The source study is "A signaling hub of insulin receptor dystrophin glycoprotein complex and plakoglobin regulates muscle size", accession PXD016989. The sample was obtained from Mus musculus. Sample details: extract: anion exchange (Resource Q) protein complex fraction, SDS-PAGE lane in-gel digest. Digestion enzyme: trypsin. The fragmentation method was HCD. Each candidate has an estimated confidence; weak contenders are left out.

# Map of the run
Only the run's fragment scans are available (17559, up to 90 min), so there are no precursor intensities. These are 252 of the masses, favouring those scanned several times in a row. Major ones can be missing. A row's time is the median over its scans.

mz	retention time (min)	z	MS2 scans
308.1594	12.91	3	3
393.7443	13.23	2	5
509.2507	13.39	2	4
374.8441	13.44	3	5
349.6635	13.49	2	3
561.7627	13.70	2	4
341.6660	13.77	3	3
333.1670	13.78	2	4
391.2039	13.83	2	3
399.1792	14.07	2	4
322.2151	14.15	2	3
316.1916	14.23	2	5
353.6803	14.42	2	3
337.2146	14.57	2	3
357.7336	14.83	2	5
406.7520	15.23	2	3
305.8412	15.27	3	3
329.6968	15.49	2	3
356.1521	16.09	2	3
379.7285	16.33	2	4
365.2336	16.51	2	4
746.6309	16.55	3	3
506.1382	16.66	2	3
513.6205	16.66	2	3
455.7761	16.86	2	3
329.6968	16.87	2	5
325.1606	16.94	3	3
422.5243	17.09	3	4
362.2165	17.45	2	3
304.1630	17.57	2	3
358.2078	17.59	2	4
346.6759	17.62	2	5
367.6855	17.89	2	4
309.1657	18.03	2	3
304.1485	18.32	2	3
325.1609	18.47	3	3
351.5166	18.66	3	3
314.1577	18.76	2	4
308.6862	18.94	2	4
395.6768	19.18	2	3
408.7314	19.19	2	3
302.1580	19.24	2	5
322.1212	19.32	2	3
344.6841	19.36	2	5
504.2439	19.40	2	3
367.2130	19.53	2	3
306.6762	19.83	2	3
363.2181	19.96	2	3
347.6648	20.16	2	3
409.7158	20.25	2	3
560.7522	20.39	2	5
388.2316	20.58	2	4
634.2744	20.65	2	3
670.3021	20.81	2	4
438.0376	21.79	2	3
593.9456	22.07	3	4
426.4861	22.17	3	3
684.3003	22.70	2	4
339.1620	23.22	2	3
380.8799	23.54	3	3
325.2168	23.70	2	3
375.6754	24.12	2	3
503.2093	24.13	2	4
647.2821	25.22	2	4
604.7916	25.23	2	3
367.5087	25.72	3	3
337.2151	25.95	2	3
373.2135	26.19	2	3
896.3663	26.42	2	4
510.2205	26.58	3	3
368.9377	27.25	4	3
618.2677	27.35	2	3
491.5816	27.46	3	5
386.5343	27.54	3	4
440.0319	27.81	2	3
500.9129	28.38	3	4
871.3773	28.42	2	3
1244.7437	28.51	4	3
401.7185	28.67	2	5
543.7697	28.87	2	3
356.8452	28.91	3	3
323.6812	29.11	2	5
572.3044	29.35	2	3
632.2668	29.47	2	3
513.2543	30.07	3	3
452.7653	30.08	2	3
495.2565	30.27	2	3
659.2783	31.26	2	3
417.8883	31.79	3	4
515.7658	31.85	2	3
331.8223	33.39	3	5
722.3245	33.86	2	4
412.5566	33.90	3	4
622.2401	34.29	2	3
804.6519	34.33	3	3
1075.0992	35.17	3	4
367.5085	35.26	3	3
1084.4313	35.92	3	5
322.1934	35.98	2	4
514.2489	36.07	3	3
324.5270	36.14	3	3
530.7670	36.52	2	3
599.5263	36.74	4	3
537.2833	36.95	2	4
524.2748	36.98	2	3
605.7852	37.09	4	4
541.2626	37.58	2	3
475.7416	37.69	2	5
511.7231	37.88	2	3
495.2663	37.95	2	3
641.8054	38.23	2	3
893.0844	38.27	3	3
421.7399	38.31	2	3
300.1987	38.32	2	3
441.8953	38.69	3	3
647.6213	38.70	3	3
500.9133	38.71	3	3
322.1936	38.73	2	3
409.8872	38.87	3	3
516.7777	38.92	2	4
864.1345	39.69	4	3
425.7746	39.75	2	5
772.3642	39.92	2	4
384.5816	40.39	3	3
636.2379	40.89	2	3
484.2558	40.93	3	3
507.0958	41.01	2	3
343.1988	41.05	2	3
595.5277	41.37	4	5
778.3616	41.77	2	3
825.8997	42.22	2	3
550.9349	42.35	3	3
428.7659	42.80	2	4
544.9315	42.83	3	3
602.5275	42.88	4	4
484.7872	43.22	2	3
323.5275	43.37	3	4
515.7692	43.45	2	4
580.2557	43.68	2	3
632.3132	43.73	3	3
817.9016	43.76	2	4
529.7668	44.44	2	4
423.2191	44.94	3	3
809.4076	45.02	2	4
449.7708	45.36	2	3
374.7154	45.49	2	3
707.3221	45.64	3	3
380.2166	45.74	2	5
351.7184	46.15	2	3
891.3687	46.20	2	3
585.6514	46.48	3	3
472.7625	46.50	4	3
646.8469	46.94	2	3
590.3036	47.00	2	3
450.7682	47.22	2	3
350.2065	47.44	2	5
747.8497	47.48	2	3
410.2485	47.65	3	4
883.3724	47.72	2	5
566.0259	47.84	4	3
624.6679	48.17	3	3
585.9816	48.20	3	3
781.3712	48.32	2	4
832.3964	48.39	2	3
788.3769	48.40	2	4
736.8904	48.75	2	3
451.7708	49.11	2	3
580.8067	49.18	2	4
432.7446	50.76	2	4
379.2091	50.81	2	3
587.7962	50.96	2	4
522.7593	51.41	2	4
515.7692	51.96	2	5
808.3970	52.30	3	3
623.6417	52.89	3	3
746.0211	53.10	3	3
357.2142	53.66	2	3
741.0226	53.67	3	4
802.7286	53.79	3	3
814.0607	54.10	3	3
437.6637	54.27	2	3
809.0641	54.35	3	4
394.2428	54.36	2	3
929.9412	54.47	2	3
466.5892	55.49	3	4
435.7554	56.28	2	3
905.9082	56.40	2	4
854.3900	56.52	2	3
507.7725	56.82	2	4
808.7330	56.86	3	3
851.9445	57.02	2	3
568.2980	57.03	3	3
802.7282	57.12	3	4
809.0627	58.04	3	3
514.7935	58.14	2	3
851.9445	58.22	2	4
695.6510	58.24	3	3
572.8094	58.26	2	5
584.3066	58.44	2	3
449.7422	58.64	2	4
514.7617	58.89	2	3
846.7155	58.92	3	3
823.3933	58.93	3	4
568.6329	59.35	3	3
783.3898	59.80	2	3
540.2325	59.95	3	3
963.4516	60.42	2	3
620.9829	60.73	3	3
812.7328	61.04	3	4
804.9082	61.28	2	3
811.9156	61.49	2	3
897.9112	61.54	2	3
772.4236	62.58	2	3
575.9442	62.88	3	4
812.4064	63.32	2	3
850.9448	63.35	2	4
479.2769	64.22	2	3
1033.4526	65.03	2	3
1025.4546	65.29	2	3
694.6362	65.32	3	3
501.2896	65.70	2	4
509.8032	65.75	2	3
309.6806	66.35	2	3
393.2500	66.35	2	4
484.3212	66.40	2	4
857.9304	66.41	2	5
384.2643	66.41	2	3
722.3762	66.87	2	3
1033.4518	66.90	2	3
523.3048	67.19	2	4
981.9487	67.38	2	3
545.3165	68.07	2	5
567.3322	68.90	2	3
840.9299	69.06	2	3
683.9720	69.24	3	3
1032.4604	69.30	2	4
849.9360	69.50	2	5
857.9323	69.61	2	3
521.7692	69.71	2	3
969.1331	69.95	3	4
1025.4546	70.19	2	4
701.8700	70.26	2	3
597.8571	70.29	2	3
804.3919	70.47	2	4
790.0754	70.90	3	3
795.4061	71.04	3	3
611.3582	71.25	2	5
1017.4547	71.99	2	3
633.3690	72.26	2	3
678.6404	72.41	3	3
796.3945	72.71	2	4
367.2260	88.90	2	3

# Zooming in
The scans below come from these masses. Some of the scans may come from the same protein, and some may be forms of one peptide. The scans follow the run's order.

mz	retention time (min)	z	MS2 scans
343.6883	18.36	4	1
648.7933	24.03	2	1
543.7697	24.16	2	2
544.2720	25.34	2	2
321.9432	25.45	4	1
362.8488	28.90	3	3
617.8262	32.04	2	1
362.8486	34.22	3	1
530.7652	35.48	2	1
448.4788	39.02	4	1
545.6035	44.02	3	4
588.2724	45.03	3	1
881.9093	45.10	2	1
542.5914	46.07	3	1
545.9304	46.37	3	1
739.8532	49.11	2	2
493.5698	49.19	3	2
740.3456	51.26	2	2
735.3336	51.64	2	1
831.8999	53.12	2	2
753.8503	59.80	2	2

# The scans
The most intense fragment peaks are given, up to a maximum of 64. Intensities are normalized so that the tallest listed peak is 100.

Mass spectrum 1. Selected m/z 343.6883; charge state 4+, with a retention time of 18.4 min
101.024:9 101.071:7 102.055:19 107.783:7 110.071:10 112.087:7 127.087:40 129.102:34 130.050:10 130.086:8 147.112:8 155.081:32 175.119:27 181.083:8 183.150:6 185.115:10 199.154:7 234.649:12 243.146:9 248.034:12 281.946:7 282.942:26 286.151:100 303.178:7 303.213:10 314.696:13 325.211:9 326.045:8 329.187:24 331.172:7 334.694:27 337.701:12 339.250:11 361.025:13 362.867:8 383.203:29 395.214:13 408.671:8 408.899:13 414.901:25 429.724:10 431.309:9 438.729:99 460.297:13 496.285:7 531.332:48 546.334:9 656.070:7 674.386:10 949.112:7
Fragment assignments: 147.112 is y(1); 303.213 is y(2); 431.309 is y(3); 546.334 is y(4); 674.386 is y(5); 337.701 is y(5)++; 395.214 is y(6)++; 438.729 is y(7)++; 362.867 is y(9)+++; 414.901 is y(10)+++; 130.050 is b(1); 286.151 is b(2); 383.203 is b(3); 496.285 is b(4); 129.102 is y(1)-H2O; 130.086 is y(1)-NH3; 329.187 is y(5)-NH3++; 429.724 is y(7)-H2O++; 102.055 is a(1); 101.071 is immonium Q; 112.087 is immonium R-NH3
Suggested sequence: (ac)-SRPLSDQDKRK (confidence 99%)

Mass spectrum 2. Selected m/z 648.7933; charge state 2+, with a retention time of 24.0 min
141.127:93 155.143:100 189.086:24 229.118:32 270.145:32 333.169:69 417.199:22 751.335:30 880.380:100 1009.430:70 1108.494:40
Fragment assignments: 751.335 is y(7); 880.380 is y(8); 1009.430 is y(9); 1108.494 is y(10); 189.086 is b(2); 417.199 is b(4); 270.145 is b(3)-H2O; 229.118 is int. VE
Suggested sequence: STVEESSEEATK (confidence 90%)

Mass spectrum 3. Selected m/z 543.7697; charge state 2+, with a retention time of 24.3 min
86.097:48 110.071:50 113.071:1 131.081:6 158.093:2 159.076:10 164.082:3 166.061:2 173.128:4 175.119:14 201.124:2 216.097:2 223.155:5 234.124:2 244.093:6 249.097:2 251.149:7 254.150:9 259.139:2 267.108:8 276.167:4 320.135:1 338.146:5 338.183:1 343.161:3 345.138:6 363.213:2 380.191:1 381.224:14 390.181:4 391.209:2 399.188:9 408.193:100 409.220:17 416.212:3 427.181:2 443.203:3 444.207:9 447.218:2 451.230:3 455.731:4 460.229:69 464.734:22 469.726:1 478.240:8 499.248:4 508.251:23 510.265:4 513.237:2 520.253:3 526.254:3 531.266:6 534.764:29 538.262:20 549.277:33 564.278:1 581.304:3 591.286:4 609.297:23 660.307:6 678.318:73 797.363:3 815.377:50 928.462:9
Fragment assignments: 175.119 is y(1); 549.277 is y(4); 678.318 is y(5); 251.149 is b(2); 338.183 is b(3); 409.220 is b(4); 538.262 is b(5); 158.093 is y(1)-NH3; 531.266 is y(4)-H2O; 660.307 is y(5)-H2O; 391.209 is b(4)-H2O; 520.253 is b(5)-H2O; 223.155 is a(2); 381.224 is a(4); 510.265 is a(5); 534.764 is parent-H2O++; 86.097 is immonium L/I; 110.071 is immonium H
Suggested sequence: IHSAENPYR (confidence 90%)

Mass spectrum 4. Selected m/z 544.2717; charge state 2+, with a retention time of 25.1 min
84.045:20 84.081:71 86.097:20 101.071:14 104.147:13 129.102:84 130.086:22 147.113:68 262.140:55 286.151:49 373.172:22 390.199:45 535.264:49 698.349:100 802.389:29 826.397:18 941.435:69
Compared with scan 1, this peptide measures about 284.20 Da lighter. Recurring here: scan 1's b(2) and y(1). Shifted by that mass: scan 1's y(4) to 262.140 (y(2) here), y(5) to 390.199 (y(3) here).
Fragment assignments: 147.113 is y(1); 262.140 is y(2); 390.199 is y(3); 802.389 is y(7); 286.151 is b(2); 698.349 is b(6); 826.397 is b(7); 941.435 is b(8); 129.102 is y(1)-H2O; 130.086 is y(1)-NH3; 373.172 is y(3)-NH3; 535.264 is parent-H2O++; 84.045 is immonium Q-NH3; 84.081 is immonium K-NH3; 86.097 is immonium L/I; 101.071 is immonium Q
Suggested sequence: (ac)-SRPLSDQDK (confidence 99%)

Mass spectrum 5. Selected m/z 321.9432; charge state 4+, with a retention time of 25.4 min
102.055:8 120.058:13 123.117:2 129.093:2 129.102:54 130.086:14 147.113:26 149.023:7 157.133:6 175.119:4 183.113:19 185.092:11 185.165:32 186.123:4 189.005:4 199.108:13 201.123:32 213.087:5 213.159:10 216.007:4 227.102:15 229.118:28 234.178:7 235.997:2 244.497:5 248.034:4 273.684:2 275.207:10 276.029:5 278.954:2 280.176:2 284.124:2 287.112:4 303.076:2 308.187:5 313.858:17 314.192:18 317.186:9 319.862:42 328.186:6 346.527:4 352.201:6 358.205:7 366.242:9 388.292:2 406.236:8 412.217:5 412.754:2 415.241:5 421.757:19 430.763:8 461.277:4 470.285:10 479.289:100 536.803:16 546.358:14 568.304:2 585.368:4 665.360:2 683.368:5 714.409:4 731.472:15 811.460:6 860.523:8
Fragment assignments: 147.113 is y(1); 275.207 is y(2); 388.292 is y(3); 546.358 is y(5); 273.684 is y(5)++; 731.472 is y(7); 366.242 is y(7)++; 244.497 is y(7)+++; 860.523 is y(8); 430.763 is y(8)++; 479.289 is y(9)++; 319.862 is y(9)+++; 536.803 is y(10)++; 358.205 is y(10)+++; 213.159 is b(2); 328.186 is b(3); 129.102 is y(1)-H2O; 130.086 is y(1)-NH3; 421.757 is y(8)-H2O++; 470.285 is y(9)-H2O++; 185.165 is a(2); 185.092 is int. DP-CO; 186.123 is int. GK; 199.108 is int. PE-CO; 201.123 is int. LD-CO; 213.087 is int. DP; 227.102 is int. PE; 229.118 is int. LD; 284.124 is int. PEG; 412.217 is int. PEGK; 102.055 is immonium E
Suggested sequence: VLDPEGKGTIKK (confidence 99%)

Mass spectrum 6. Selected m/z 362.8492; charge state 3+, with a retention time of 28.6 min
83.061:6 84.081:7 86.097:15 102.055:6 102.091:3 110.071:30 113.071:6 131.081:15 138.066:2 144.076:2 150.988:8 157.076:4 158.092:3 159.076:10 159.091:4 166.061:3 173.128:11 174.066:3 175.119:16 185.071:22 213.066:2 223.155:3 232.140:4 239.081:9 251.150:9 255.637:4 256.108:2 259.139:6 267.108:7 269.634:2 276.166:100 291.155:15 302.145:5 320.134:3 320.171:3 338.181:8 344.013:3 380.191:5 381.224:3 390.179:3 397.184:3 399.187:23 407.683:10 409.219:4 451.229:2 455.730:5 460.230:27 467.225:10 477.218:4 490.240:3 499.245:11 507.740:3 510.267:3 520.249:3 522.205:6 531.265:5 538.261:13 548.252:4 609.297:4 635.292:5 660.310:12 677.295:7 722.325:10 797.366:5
Same neutral mass as scan 3, at another charge, but 4 min later. Recurring here: scan 3's b(2), b(3), b(4), b(5) and y(1).
Fragment assignments: 175.119 is y(1); 251.150 is b(2); 338.181 is b(3); 409.219 is b(4); 538.261 is b(5); 269.634 is b(5)++; 158.092 is y(1)-NH3; 531.265 is y(4)-H2O; 660.310 is y(5)-H2O; 320.171 is b(3)-H2O; 520.249 is b(5)-H2O; 223.155 is a(2); 381.224 is a(4); 510.267 is a(5); 86.097 is immonium L/I; 102.055 is immonium E; 110.071 is immonium H
Suggested sequence: IHSAENPYR (confidence 95%)

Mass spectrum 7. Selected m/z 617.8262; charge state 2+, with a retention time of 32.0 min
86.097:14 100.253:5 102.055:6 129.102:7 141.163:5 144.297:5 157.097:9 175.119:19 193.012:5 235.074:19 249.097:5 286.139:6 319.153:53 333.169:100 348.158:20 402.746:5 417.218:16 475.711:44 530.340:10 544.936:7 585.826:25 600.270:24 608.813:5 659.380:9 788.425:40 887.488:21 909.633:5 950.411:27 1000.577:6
Fragment assignments: 175.119 is y(1); 530.340 is y(5); 659.380 is y(6); 788.425 is y(7); 887.488 is y(8); 1000.577 is y(9); 235.074 is b(2); 348.158 is b(3); 585.826 is parent-CH4SO++; 86.097 is immonium L/I; 102.055 is immonium E
Suggested sequence: M(ox)SLVEEGAVKR (confidence 99%)

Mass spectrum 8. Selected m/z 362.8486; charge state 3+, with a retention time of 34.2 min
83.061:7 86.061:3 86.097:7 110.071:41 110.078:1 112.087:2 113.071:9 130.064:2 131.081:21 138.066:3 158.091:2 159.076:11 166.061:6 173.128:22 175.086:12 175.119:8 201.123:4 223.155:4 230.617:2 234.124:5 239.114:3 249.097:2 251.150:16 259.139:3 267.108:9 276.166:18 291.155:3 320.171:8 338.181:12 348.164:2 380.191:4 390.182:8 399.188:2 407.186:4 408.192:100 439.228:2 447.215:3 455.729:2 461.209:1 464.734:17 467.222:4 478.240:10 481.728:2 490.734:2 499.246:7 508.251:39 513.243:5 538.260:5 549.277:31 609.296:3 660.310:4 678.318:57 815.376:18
The same neutral mass as scan 3, in a different charge state, but 10 min later. Recurring here: that scan's b(2), b(3), b(5), y(1), y(4) and y(5).
Fragment assignments: 175.119 is y(1); 549.277 is y(4); 678.318 is y(5); 251.150 is b(2); 338.181 is b(3); 538.260 is b(5); 158.091 is y(1)-NH3; 660.310 is y(5)-H2O; 320.171 is b(3)-H2O; 223.155 is a(2); 86.097 is immonium L/I; 110.071 is immonium H; 112.087 is immonium R-NH3
Suggested sequence: IHSAENPYR (confidence 98%)

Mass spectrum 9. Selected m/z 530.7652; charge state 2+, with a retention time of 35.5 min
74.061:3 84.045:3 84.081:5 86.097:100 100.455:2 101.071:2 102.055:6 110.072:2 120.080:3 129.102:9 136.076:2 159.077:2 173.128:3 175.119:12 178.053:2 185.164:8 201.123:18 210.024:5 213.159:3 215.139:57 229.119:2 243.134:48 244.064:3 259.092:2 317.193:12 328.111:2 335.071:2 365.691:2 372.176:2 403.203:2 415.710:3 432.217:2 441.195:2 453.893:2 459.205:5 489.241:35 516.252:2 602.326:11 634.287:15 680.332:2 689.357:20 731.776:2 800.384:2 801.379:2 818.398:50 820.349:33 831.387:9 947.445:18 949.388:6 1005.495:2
Fragment assignments: 175.119 is y(1); 602.326 is y(5); 689.357 is y(6); 818.398 is y(7); 947.445 is y(8); 243.134 is b(2); 372.176 is b(3); 459.205 is b(4); 800.384 is y(7)-H2O; 801.379 is y(7)-NH3; 441.195 is b(4)-H2O; 215.139 is a(2); 259.092 is int. EE; 84.045 is immonium E-H2O; 86.097 is immonium L/I; 102.055 is immonium E
Suggested sequence: LEESK(fo)AAER (confidence 85%)

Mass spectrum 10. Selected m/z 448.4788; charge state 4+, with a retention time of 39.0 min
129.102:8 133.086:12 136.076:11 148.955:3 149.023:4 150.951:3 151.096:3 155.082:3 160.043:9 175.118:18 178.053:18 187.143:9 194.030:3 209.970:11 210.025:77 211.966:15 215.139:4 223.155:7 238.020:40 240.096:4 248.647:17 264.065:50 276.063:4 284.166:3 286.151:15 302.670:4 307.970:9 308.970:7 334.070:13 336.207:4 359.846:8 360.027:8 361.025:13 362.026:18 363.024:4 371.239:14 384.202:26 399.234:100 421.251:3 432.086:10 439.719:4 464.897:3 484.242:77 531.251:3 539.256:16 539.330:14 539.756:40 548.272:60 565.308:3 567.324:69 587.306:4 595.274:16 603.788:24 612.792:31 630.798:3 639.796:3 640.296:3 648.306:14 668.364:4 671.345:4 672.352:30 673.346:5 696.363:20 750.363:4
Fragment assignments: 175.118 is y(1); 302.670 is y(4)++; 384.202 is y(5)++; 484.242 is y(7)++; 548.272 is y(8)++; 612.792 is y(9)++; 648.306 is y(10)++; 464.897 is y(11)+++; 286.151 is b(2); 399.234 is b(3); 248.647 is b(4)++; 567.324 is b(5); 284.166 is b(5)++; 696.363 is b(6); 587.306 is y(4)-NH3; 750.363 is y(5)-NH3; 539.756 is y(8)-NH3++; 603.788 is y(9)-H2O++; 639.796 is y(10)-NH3++; 439.719 is b(8)-NH3++; 371.239 is a(3); 539.330 is a(5); 136.076 is immonium Y; 640.296 is y(10)-NH3++ M+1
Suggested sequence: RELPAEQAEYC(cam)IRR (confidence 99%)

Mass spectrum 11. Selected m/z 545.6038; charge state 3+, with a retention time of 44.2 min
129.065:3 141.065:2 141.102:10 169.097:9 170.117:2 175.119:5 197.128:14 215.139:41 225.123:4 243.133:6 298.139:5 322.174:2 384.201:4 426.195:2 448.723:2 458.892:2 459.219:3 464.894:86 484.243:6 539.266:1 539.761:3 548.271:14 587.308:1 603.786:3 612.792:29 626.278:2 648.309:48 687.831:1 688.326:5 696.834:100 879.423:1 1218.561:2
Compared with scan 10, this peptide measures about 156.10 Da lighter. Shared peaks include scan 10's y(1), y(5)++, y(7)++, y(8)++, y(9)++, y(10)++ and y(11)+++. Moved by the same mass: scan 10's b(3) to 243.133 (b(2) here).
Fragment assignments: 175.119 is y(1); 384.201 is y(5)++; 448.723 is y(6)++; 484.243 is y(7)++; 548.271 is y(8)++; 612.792 is y(9)++; 648.309 is y(10)++; 696.834 is y(11)++; 464.894 is y(11)+++; 243.133 is b(2); 587.308 is y(4)-NH3; 539.266 is y(8)-H2O++; 539.761 is y(8)-NH3++; 603.786 is y(9)-H2O++; 687.831 is y(11)-H2O++; 688.326 is y(11)-NH3++; 225.123 is b(2)-H2O; 322.174 is b(3)-H2O; 215.139 is a(2); 141.102 is int. PA-CO; 169.097 is int. PA; 298.139 is int. PAE; 426.195 is int. PAEQ; 626.278 is int. PAEQAE
Suggested sequence: ELPAEQAEYC(cam)IRR (confidence 99%)

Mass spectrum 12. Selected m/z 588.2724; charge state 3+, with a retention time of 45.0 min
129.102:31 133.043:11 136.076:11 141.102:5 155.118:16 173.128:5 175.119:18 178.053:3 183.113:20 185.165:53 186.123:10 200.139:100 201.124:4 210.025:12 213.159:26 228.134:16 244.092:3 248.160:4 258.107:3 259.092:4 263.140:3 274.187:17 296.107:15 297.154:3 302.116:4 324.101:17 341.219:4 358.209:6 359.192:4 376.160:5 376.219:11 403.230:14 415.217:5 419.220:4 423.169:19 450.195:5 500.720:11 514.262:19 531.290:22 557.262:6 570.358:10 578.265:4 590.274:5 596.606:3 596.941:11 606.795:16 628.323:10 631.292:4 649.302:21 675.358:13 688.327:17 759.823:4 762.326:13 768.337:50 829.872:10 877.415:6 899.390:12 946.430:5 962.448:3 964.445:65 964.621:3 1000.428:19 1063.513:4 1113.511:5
Fragment assignments: 590.274 is y(5); 762.326 is y(7); 899.390 is y(8); 450.195 is y(8)++; 1000.428 is y(9); 500.720 is y(9)++; 1113.511 is y(10); 557.262 is y(10)++; 606.795 is y(11)++; 688.327 is y(12)++; 768.337 is y(13)++; 228.134 is b(2); 258.107 is y(2)-H2O; 259.092 is y(2)-NH3; 759.823 is y(13)-NH3++; 578.265 is b(10)-H2O++; 200.139 is a(2); 244.092 is int. GDA; 423.169 is int. C(cam)YV; 133.043 is immonium C(cam); 136.076 is immonium Y
Suggested sequence: NIC(cam)YVITHGDAKDQE (confidence 99%)

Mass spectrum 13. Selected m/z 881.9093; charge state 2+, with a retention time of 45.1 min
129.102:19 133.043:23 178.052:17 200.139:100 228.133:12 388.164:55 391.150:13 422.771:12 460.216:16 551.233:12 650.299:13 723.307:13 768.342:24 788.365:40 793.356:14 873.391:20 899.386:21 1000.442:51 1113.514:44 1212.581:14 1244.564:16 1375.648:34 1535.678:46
Same neutral mass as scan 12, in a different charge state and at about the same time. Recurring here: scan 12's b(2), y(8), y(9), y(10) and y(13)++.
Fragment assignments: 391.150 is y(3); 899.386 is y(8); 1000.442 is y(9); 1113.514 is y(10); 1212.581 is y(11); 1375.648 is y(12); 1535.678 is y(13); 768.342 is y(13)++; 228.133 is b(2); 388.164 is b(3); 551.233 is b(4); 650.299 is b(5); 1244.564 is b(11); 200.139 is a(2); 873.391 is parent-NH3++; 133.043 is immonium C(cam)
Suggested sequence: NIC(cam)YVITHGDAKDQE (confidence 99%)

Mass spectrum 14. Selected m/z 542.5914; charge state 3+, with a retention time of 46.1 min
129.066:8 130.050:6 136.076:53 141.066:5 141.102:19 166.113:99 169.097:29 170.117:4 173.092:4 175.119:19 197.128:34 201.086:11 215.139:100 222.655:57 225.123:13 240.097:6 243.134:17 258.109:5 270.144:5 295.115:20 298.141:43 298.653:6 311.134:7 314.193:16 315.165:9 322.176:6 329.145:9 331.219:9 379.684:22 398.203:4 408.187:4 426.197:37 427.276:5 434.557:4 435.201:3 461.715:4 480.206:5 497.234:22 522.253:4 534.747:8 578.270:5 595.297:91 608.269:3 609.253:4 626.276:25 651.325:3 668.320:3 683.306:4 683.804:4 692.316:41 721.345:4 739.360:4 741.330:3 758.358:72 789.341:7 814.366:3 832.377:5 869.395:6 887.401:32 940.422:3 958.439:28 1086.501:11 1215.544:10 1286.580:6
Compared with scan 11, this peptide measures about 9.04 Da lighter. Recurring here: that scan's b(2) and y(1). Moved by the same mass, divided by the ion's charge: that scan's y(5)++ to 379.684, y(9)++ to 608.269, y(11)++ to 692.316.
Fragment assignments: 175.119 is y(1); 331.219 is y(2); 166.113 is y(2)++; 222.655 is y(3)++; 595.297 is y(4); 758.358 is y(5); 379.684 is y(5)++; 887.401 is y(6); 958.439 is y(7); 1086.501 is y(8); 1215.544 is y(9); 608.269 is y(9)++; 1286.580 is y(10); 692.316 is y(11)++; 243.134 is b(2); 668.320 is b(6); 739.360 is b(7); 314.193 is y(2)-NH3; 427.276 is y(3)-NH3; 578.270 is y(4)-NH3; 741.330 is y(5)-NH3; 869.395 is y(6)-H2O; 435.201 is y(6)-H2O++; 940.422 is y(7)-H2O; 534.747 is y(8)-H2O++; 683.306 is y(11)-H2O++; 683.804 is y(11)-NH3++; 225.123 is b(2)-H2O; 322.176 is b(3)-H2O; 522.253 is b(5)-H2O; 721.345 is b(7)-H2O; 215.139 is a(2); 141.102 is int. PA-CO; 169.097 is int. PA; 173.092 is int. AE-CO; 201.086 is int. AE; 240.097 is int. EQ-H2O; 258.109 is int. EQ; 298.141 is int. PAE; 311.134 is int. AEQ-H2O; 329.145 is int. AEQ; 426.197 is int. PAEQ; 497.234 is int. PAEQA; 626.276 is int. PAEQAE; 136.076 is immonium Y
Suggested sequence: ELPAEQAEYC(triox)IRR (confidence 90%)

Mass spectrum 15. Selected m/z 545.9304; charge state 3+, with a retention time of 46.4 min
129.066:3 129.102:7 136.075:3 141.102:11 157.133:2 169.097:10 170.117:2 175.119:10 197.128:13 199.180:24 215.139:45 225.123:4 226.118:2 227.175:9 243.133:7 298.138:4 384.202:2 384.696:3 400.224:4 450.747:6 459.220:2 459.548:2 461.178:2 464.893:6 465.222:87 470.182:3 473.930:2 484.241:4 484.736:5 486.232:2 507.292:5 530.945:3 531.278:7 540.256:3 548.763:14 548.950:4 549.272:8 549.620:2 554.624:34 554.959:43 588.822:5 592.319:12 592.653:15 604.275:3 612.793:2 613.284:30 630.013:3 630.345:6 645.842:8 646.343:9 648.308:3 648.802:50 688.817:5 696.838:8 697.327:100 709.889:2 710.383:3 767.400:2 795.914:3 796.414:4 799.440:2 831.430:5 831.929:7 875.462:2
Against scan 11, the neutral mass is about 0.98 Da heavier. Shared peaks include that scan's b(2), y(1), y(5)++ and y(7)++. Moved by the same mass, divided by the ion's charge: that scan's y(8)++ to 548.763, y(9)++ to 613.284, y(10)++ to 648.802, y(11)++ to 697.327, y(11)+++ to 465.222.
Fragment assignments: 175.119 is y(1); 767.400 is y(5); 384.202 is y(5)++; 484.241 is y(7)++; 548.763 is y(8)++; 613.284 is y(9)++; 648.802 is y(10)++; 697.327 is y(11)++; 465.222 is y(11)+++; 243.133 is b(2); 604.275 is y(9)-H2O++; 688.817 is y(11)-NH3++; 225.123 is b(2)-H2O; 215.139 is a(2); 141.102 is int. PA-CO; 169.097 is int. PA; 298.138 is int. PAE; 136.075 is immonium Y
Suggested sequence: ELPAEQ(deam)AEYC(cam)IRR (confidence 95%)

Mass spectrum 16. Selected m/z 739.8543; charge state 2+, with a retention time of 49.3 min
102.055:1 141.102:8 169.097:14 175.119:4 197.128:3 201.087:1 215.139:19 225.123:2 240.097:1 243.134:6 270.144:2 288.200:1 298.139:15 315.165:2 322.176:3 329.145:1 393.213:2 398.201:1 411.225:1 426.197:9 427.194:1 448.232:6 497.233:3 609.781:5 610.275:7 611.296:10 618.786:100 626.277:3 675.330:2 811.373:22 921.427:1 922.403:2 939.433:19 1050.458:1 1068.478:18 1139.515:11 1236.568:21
Compared with scan 11, the neutral mass is about 156.10 Da lighter. Shared peaks include scan 11's b(2) and y(1). Moved by the same mass, divided by the ion's charge: scan 11's y(11)++ to 618.786 (y(10)++ here).
Fragment assignments: 175.119 is y(1); 288.200 is y(2); 448.232 is y(3); 611.296 is y(4); 811.373 is y(6); 939.433 is y(7); 1068.478 is y(8); 1139.515 is y(9); 1236.568 is y(10); 618.786 is y(10)++; 675.330 is y(11)++; 243.134 is b(2); 411.225 is b(4); 921.427 is y(7)-H2O; 922.403 is y(7)-NH3; 1050.458 is y(8)-H2O; 609.781 is y(10)-H2O++; 610.275 is y(10)-NH3++; 225.123 is b(2)-H2O; 322.176 is b(3)-H2O; 393.213 is b(4)-H2O; 102.055 is a(1); 215.139 is a(2); 141.102 is int. PA-CO; 169.097 is int. PA; 201.087 is int. AE; 298.139 is int. PAE; 329.145 is int. AEQ; 426.197 is int. PAEQ; 497.233 is int. PAEQA; 626.277 is int. PAEQAE
Suggested sequence: ELPAEQAEYC(cam)IR (confidence 99%)

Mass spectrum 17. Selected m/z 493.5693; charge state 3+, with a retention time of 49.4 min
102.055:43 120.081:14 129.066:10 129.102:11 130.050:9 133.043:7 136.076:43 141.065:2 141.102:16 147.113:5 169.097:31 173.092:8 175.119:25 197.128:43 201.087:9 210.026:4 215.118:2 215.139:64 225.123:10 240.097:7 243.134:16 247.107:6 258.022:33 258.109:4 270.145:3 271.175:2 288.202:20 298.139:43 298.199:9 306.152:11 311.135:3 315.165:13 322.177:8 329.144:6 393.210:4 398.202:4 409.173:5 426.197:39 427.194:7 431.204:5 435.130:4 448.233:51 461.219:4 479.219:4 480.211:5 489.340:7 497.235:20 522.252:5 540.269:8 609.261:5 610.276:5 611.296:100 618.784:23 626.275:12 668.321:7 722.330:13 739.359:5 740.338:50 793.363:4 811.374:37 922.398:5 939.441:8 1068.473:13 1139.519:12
The same neutral mass as scan 16, at another charge and at about the same time. The peaks in common include scan 16's y(2), y(3), y(4), y(6), y(7), y(8), y(9) and y(10)++.
Fragment assignments: 175.119 is y(1); 288.202 is y(2); 448.233 is y(3); 611.296 is y(4); 306.152 is y(4)++; 740.338 is y(5); 811.374 is y(6); 939.441 is y(7); 1068.473 is y(8); 1139.519 is y(9); 618.784 is y(10)++; 243.134 is b(2); 540.269 is b(5); 668.321 is b(6); 739.359 is b(7); 271.175 is y(2)-NH3; 431.204 is y(3)-NH3; 793.363 is y(6)-H2O; 922.398 is y(7)-NH3; 461.219 is y(7)-H2O++; 610.276 is y(10)-NH3++; 225.123 is b(2)-H2O; 322.177 is b(3)-H2O; 393.210 is b(4)-H2O; 522.252 is b(5)-H2O; 722.330 is b(7)-NH3; 102.055 is a(1); 215.139 is a(2); 141.102 is int. PA-CO; 169.097 is int. PA; 173.092 is int. AE-CO; 201.087 is int. AE; 240.097 is int. EQ-H2O; 258.109 is int. EQ; 298.139 is int. PAE; 311.135 is int. AEQ-H2O; 329.144 is int. AEQ; 426.197 is int. PAEQ; 497.235 is int. PAEQA; 626.275 is int. PAEQAE; 133.043 is immonium C(cam); 136.076 is immonium Y
Suggested sequence: ELPAEQAEYC(cam)IR (confidence 99%)

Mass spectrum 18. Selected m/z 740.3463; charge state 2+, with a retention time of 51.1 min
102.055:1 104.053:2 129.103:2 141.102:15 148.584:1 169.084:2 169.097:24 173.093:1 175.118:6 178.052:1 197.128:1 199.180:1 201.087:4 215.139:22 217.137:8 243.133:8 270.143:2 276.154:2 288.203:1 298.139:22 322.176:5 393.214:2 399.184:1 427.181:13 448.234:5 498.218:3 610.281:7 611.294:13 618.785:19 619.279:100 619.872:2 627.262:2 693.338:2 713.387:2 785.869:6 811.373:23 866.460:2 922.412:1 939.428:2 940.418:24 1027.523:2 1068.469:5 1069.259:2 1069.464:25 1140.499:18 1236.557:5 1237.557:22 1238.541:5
Compared with scan 16, this peptide measures about 0.98 Da heavier. Shared peaks include scan 16's b(2), y(1), y(2), y(3), y(4) and y(6). Shifted by that mass, divided by the ion's charge: scan 16's y(7) to 940.418, y(8) to 1069.464, y(9) to 1140.499, y(10) to 1237.557, y(10)++ to 619.279.
Fragment assignments: 175.118 is y(1); 288.203 is y(2); 448.234 is y(3); 611.294 is y(4); 811.373 is y(6); 940.418 is y(7); 1069.464 is y(8); 1140.499 is y(9); 1237.557 is y(10); 619.279 is y(10)++; 243.133 is b(2); 922.412 is y(7)-H2O; 610.281 is y(10)-H2O++; 322.176 is b(3)-H2O; 393.214 is b(4)-H2O; 102.055 is a(1); 215.139 is a(2); 141.102 is int. PA-CO; 169.097 is int. PA; 173.093 is int. AE-CO; 201.087 is int. AE; 298.139 is int. PAE; 427.181 is int. PAEQ(deam); 498.218 is int. PAEQ(deam)A; 627.262 is int. PAEQ(deam)AE
Suggested sequence: ELPAEQ(deam)AEYC(cam)IR (confidence 99%)

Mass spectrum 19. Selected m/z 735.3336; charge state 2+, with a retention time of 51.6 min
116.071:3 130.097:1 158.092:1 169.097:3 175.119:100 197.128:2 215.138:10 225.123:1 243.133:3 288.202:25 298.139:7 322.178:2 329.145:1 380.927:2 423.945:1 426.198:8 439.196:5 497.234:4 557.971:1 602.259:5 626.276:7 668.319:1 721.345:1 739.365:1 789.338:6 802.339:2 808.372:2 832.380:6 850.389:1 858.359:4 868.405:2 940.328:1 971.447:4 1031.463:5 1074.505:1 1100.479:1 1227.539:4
Compared with scan 17, the neutral mass is about 9.03 Da lighter. The peaks in common include scan 17's b(2), b(6), b(7), y(1) and y(2). Shifted by that mass: that scan's y(3) to 439.196, y(4) to 602.259, y(6) to 802.339.
Fragment assignments: 175.119 is y(1); 288.202 is y(2); 439.196 is y(3); 602.259 is y(4); 802.339 is y(6); 1227.539 is y(10); 243.133 is b(2); 668.319 is b(6); 739.365 is b(7); 868.405 is b(8); 1031.463 is b(9); 158.092 is y(1)-NH3; 225.123 is b(2)-H2O; 322.178 is b(3)-H2O; 721.345 is b(7)-H2O; 850.389 is b(8)-H2O; 215.138 is a(2); 169.097 is int. PA; 298.139 is int. PAE; 329.145 is int. AEQ; 426.198 is int. PAEQ; 497.234 is int. PAEQA; 626.276 is int. PAEQAE
Suggested sequence: ELPAEQAEYC(triox)IR (confidence 90%)

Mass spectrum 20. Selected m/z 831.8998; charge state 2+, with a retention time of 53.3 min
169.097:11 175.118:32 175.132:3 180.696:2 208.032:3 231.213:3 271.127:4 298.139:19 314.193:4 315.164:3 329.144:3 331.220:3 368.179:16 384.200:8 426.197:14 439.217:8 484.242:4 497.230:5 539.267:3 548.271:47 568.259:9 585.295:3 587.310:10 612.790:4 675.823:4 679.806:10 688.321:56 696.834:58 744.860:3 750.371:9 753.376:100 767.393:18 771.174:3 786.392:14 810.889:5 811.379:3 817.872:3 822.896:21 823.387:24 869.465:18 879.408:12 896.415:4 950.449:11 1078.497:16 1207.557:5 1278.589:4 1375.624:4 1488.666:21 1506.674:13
Relative to scan 11, this peptide measures about 28.00 Da heavier. The peaks in common include that scan's y(1), y(7)++, y(8)++, y(9)++ and y(11)++. Moved by the same mass: scan 11's b(2) to 271.127.
Fragment assignments: 175.118 is y(1); 331.220 is y(2); 767.393 is y(5); 484.242 is y(7)++; 548.271 is y(8)++; 612.790 is y(9)++; 696.834 is y(11)++; 753.376 is y(12)++; 271.127 is b(2); 368.179 is b(3); 439.217 is b(4); 568.259 is b(5); 1488.666 is b(12); 314.193 is y(2)-NH3; 587.310 is y(4)-NH3; 750.371 is y(5)-NH3; 879.408 is y(6)-NH3; 950.449 is y(7)-NH3; 1078.497 is y(8)-NH3; 539.267 is y(8)-H2O++; 1207.557 is y(9)-NH3; 1278.589 is y(10)-NH3; 1375.624 is y(11)-NH3; 688.321 is y(11)-NH3++; 744.860 is y(12)-NH3++; 822.896 is parent-H2O++; 823.387 is parent-NH3++; 169.097 is int. PA; 298.139 is int. PAE; 329.144 is int. AEQ; 426.197 is int. PAEQ; 497.230 is int. PAEQA
Suggested sequence: (fo)-ELPAEQAEYC(cam)IRR (confidence 90%)

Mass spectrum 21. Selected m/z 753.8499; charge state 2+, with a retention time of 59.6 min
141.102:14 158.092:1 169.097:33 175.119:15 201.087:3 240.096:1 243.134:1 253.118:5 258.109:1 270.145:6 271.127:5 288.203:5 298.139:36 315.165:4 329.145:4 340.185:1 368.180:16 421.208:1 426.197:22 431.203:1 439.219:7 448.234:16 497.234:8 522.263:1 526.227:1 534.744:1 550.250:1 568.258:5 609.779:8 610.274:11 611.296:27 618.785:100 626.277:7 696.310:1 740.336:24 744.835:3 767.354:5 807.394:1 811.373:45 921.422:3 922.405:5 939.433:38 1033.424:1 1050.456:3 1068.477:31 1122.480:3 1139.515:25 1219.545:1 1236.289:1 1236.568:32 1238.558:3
Compared with scan 16, the neutral mass is about 27.99 Da heavier. Shared peaks include that scan's y(3), y(4), y(6), y(7), y(8), y(9), y(10) and y(10)++. Moved by the same mass: that scan's b(2) to 271.127, b(4) to 439.219.
Fragment assignments: 175.119 is y(1); 288.203 is y(2); 448.234 is y(3); 611.296 is y(4); 740.336 is y(5); 811.373 is y(6); 939.433 is y(7); 1068.477 is y(8); 534.744 is y(8)++; 1139.515 is y(9); 1236.568 is y(10); 618.785 is y(10)++; 271.127 is b(2); 368.180 is b(3); 439.219 is b(4); 568.258 is b(5); 696.310 is b(6); 767.354 is b(7); 158.092 is y(1)-NH3; 431.203 is y(3)-NH3; 921.422 is y(7)-H2O; 922.405 is y(7)-NH3; 1050.456 is y(8)-H2O; 526.227 is y(8)-NH3++; 1122.480 is y(9)-NH3; 1219.545 is y(10)-NH3; 609.779 is y(10)-H2O++; 610.274 is y(10)-NH3++; 253.118 is b(2)-H2O; 421.208 is b(4)-H2O; 550.250 is b(5)-H2O; 243.134 is a(2); 340.185 is a(3); 744.835 is parent-H2O++; 141.102 is int. PA-CO; 169.097 is int. PA; 201.087 is int. AE; 240.096 is int. EQ-H2O; 258.109 is int. EQ; 298.139 is int. PAE; 329.145 is int. AEQ; 426.197 is int. PAEQ; 497.234 is int. PAEQA; 626.277 is int. PAEQAE
Suggested sequence: (fo)-ELPAEQAEYC(cam)IR (confidence 80%)

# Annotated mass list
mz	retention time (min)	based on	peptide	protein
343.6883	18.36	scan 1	(ac)-SRPLSDQDKRK	Pygm
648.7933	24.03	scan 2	STVEESSEEATK	Cmya5
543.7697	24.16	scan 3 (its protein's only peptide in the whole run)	IHSAENPYR	Zfp87 (rests on one peptide)
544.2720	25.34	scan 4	(ac)-SRPLSDQDK	Pygm
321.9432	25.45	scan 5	VLDPEGKGTIKK	Myl11
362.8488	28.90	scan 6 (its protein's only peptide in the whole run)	IHSAENPYR	Zfp87 (rests on one peptide)
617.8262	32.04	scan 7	M(ox)SLVEEGAVKR	Pygm
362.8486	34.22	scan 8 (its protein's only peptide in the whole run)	IHSAENPYR	Zfp87 (rests on one peptide)
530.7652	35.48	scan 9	LEESK(fo)AAER	Cmya5
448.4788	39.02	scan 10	RELPAEQAEYC(cam)IRR	Actn3
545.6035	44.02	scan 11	ELPAEQAEYC(cam)IRR	Actn3
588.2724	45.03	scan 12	NIC(cam)YVITHGDAKDQE	Myl11
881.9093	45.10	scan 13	NIC(cam)YVITHGDAKDQE	Myl11
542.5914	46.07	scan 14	ELPAEQAEYC(triox)IRR	Actn3
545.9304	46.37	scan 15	ELPAEQ(deam)AEYC(cam)IRR	Actn3
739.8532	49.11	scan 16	ELPAEQAEYC(cam)IR	Actn3
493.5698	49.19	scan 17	ELPAEQAEYC(cam)IR	Actn3
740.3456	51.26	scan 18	ELPAEQ(deam)AEYC(cam)IR	Actn3
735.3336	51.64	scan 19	ELPAEQAEYC(triox)IR	Actn3
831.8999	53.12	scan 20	(fo)-ELPAEQAEYC(cam)IRR	Actn3
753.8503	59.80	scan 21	(fo)-ELPAEQAEYC(cam)IR (uncertain)	Actn3, if the peptide is right

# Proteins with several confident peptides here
- Scans 1, 4 and 7: 3 peptides of Glycogen phosphorylase, muscle form (Pygm, Q9WUB3). These scans cover residues 2-12 and 429-439 of its 842 residues.
- Scans 2 and 9: 2 peptides of Cardiomyopathy-associated protein 5 (Cmya5, Q70KF4). These scans cover residues 2288-2296 and 2751-2762 of its 3739 residues.
- Scans 5, 12 and 13: 2 peptides of Myosin regulatory light chain 11 (Myl11, P97457). These scans cover residues 106-117 and 155-169 of its 169 residues.
- Scans 10, 11, 14, 15, 16, 17, 18, 19 and 20: 3 peptides of Alpha-actinin-3 (Actn3, O88990). These scans cover residues 858-871 of its 900 residues. Scan 21 may belong here too.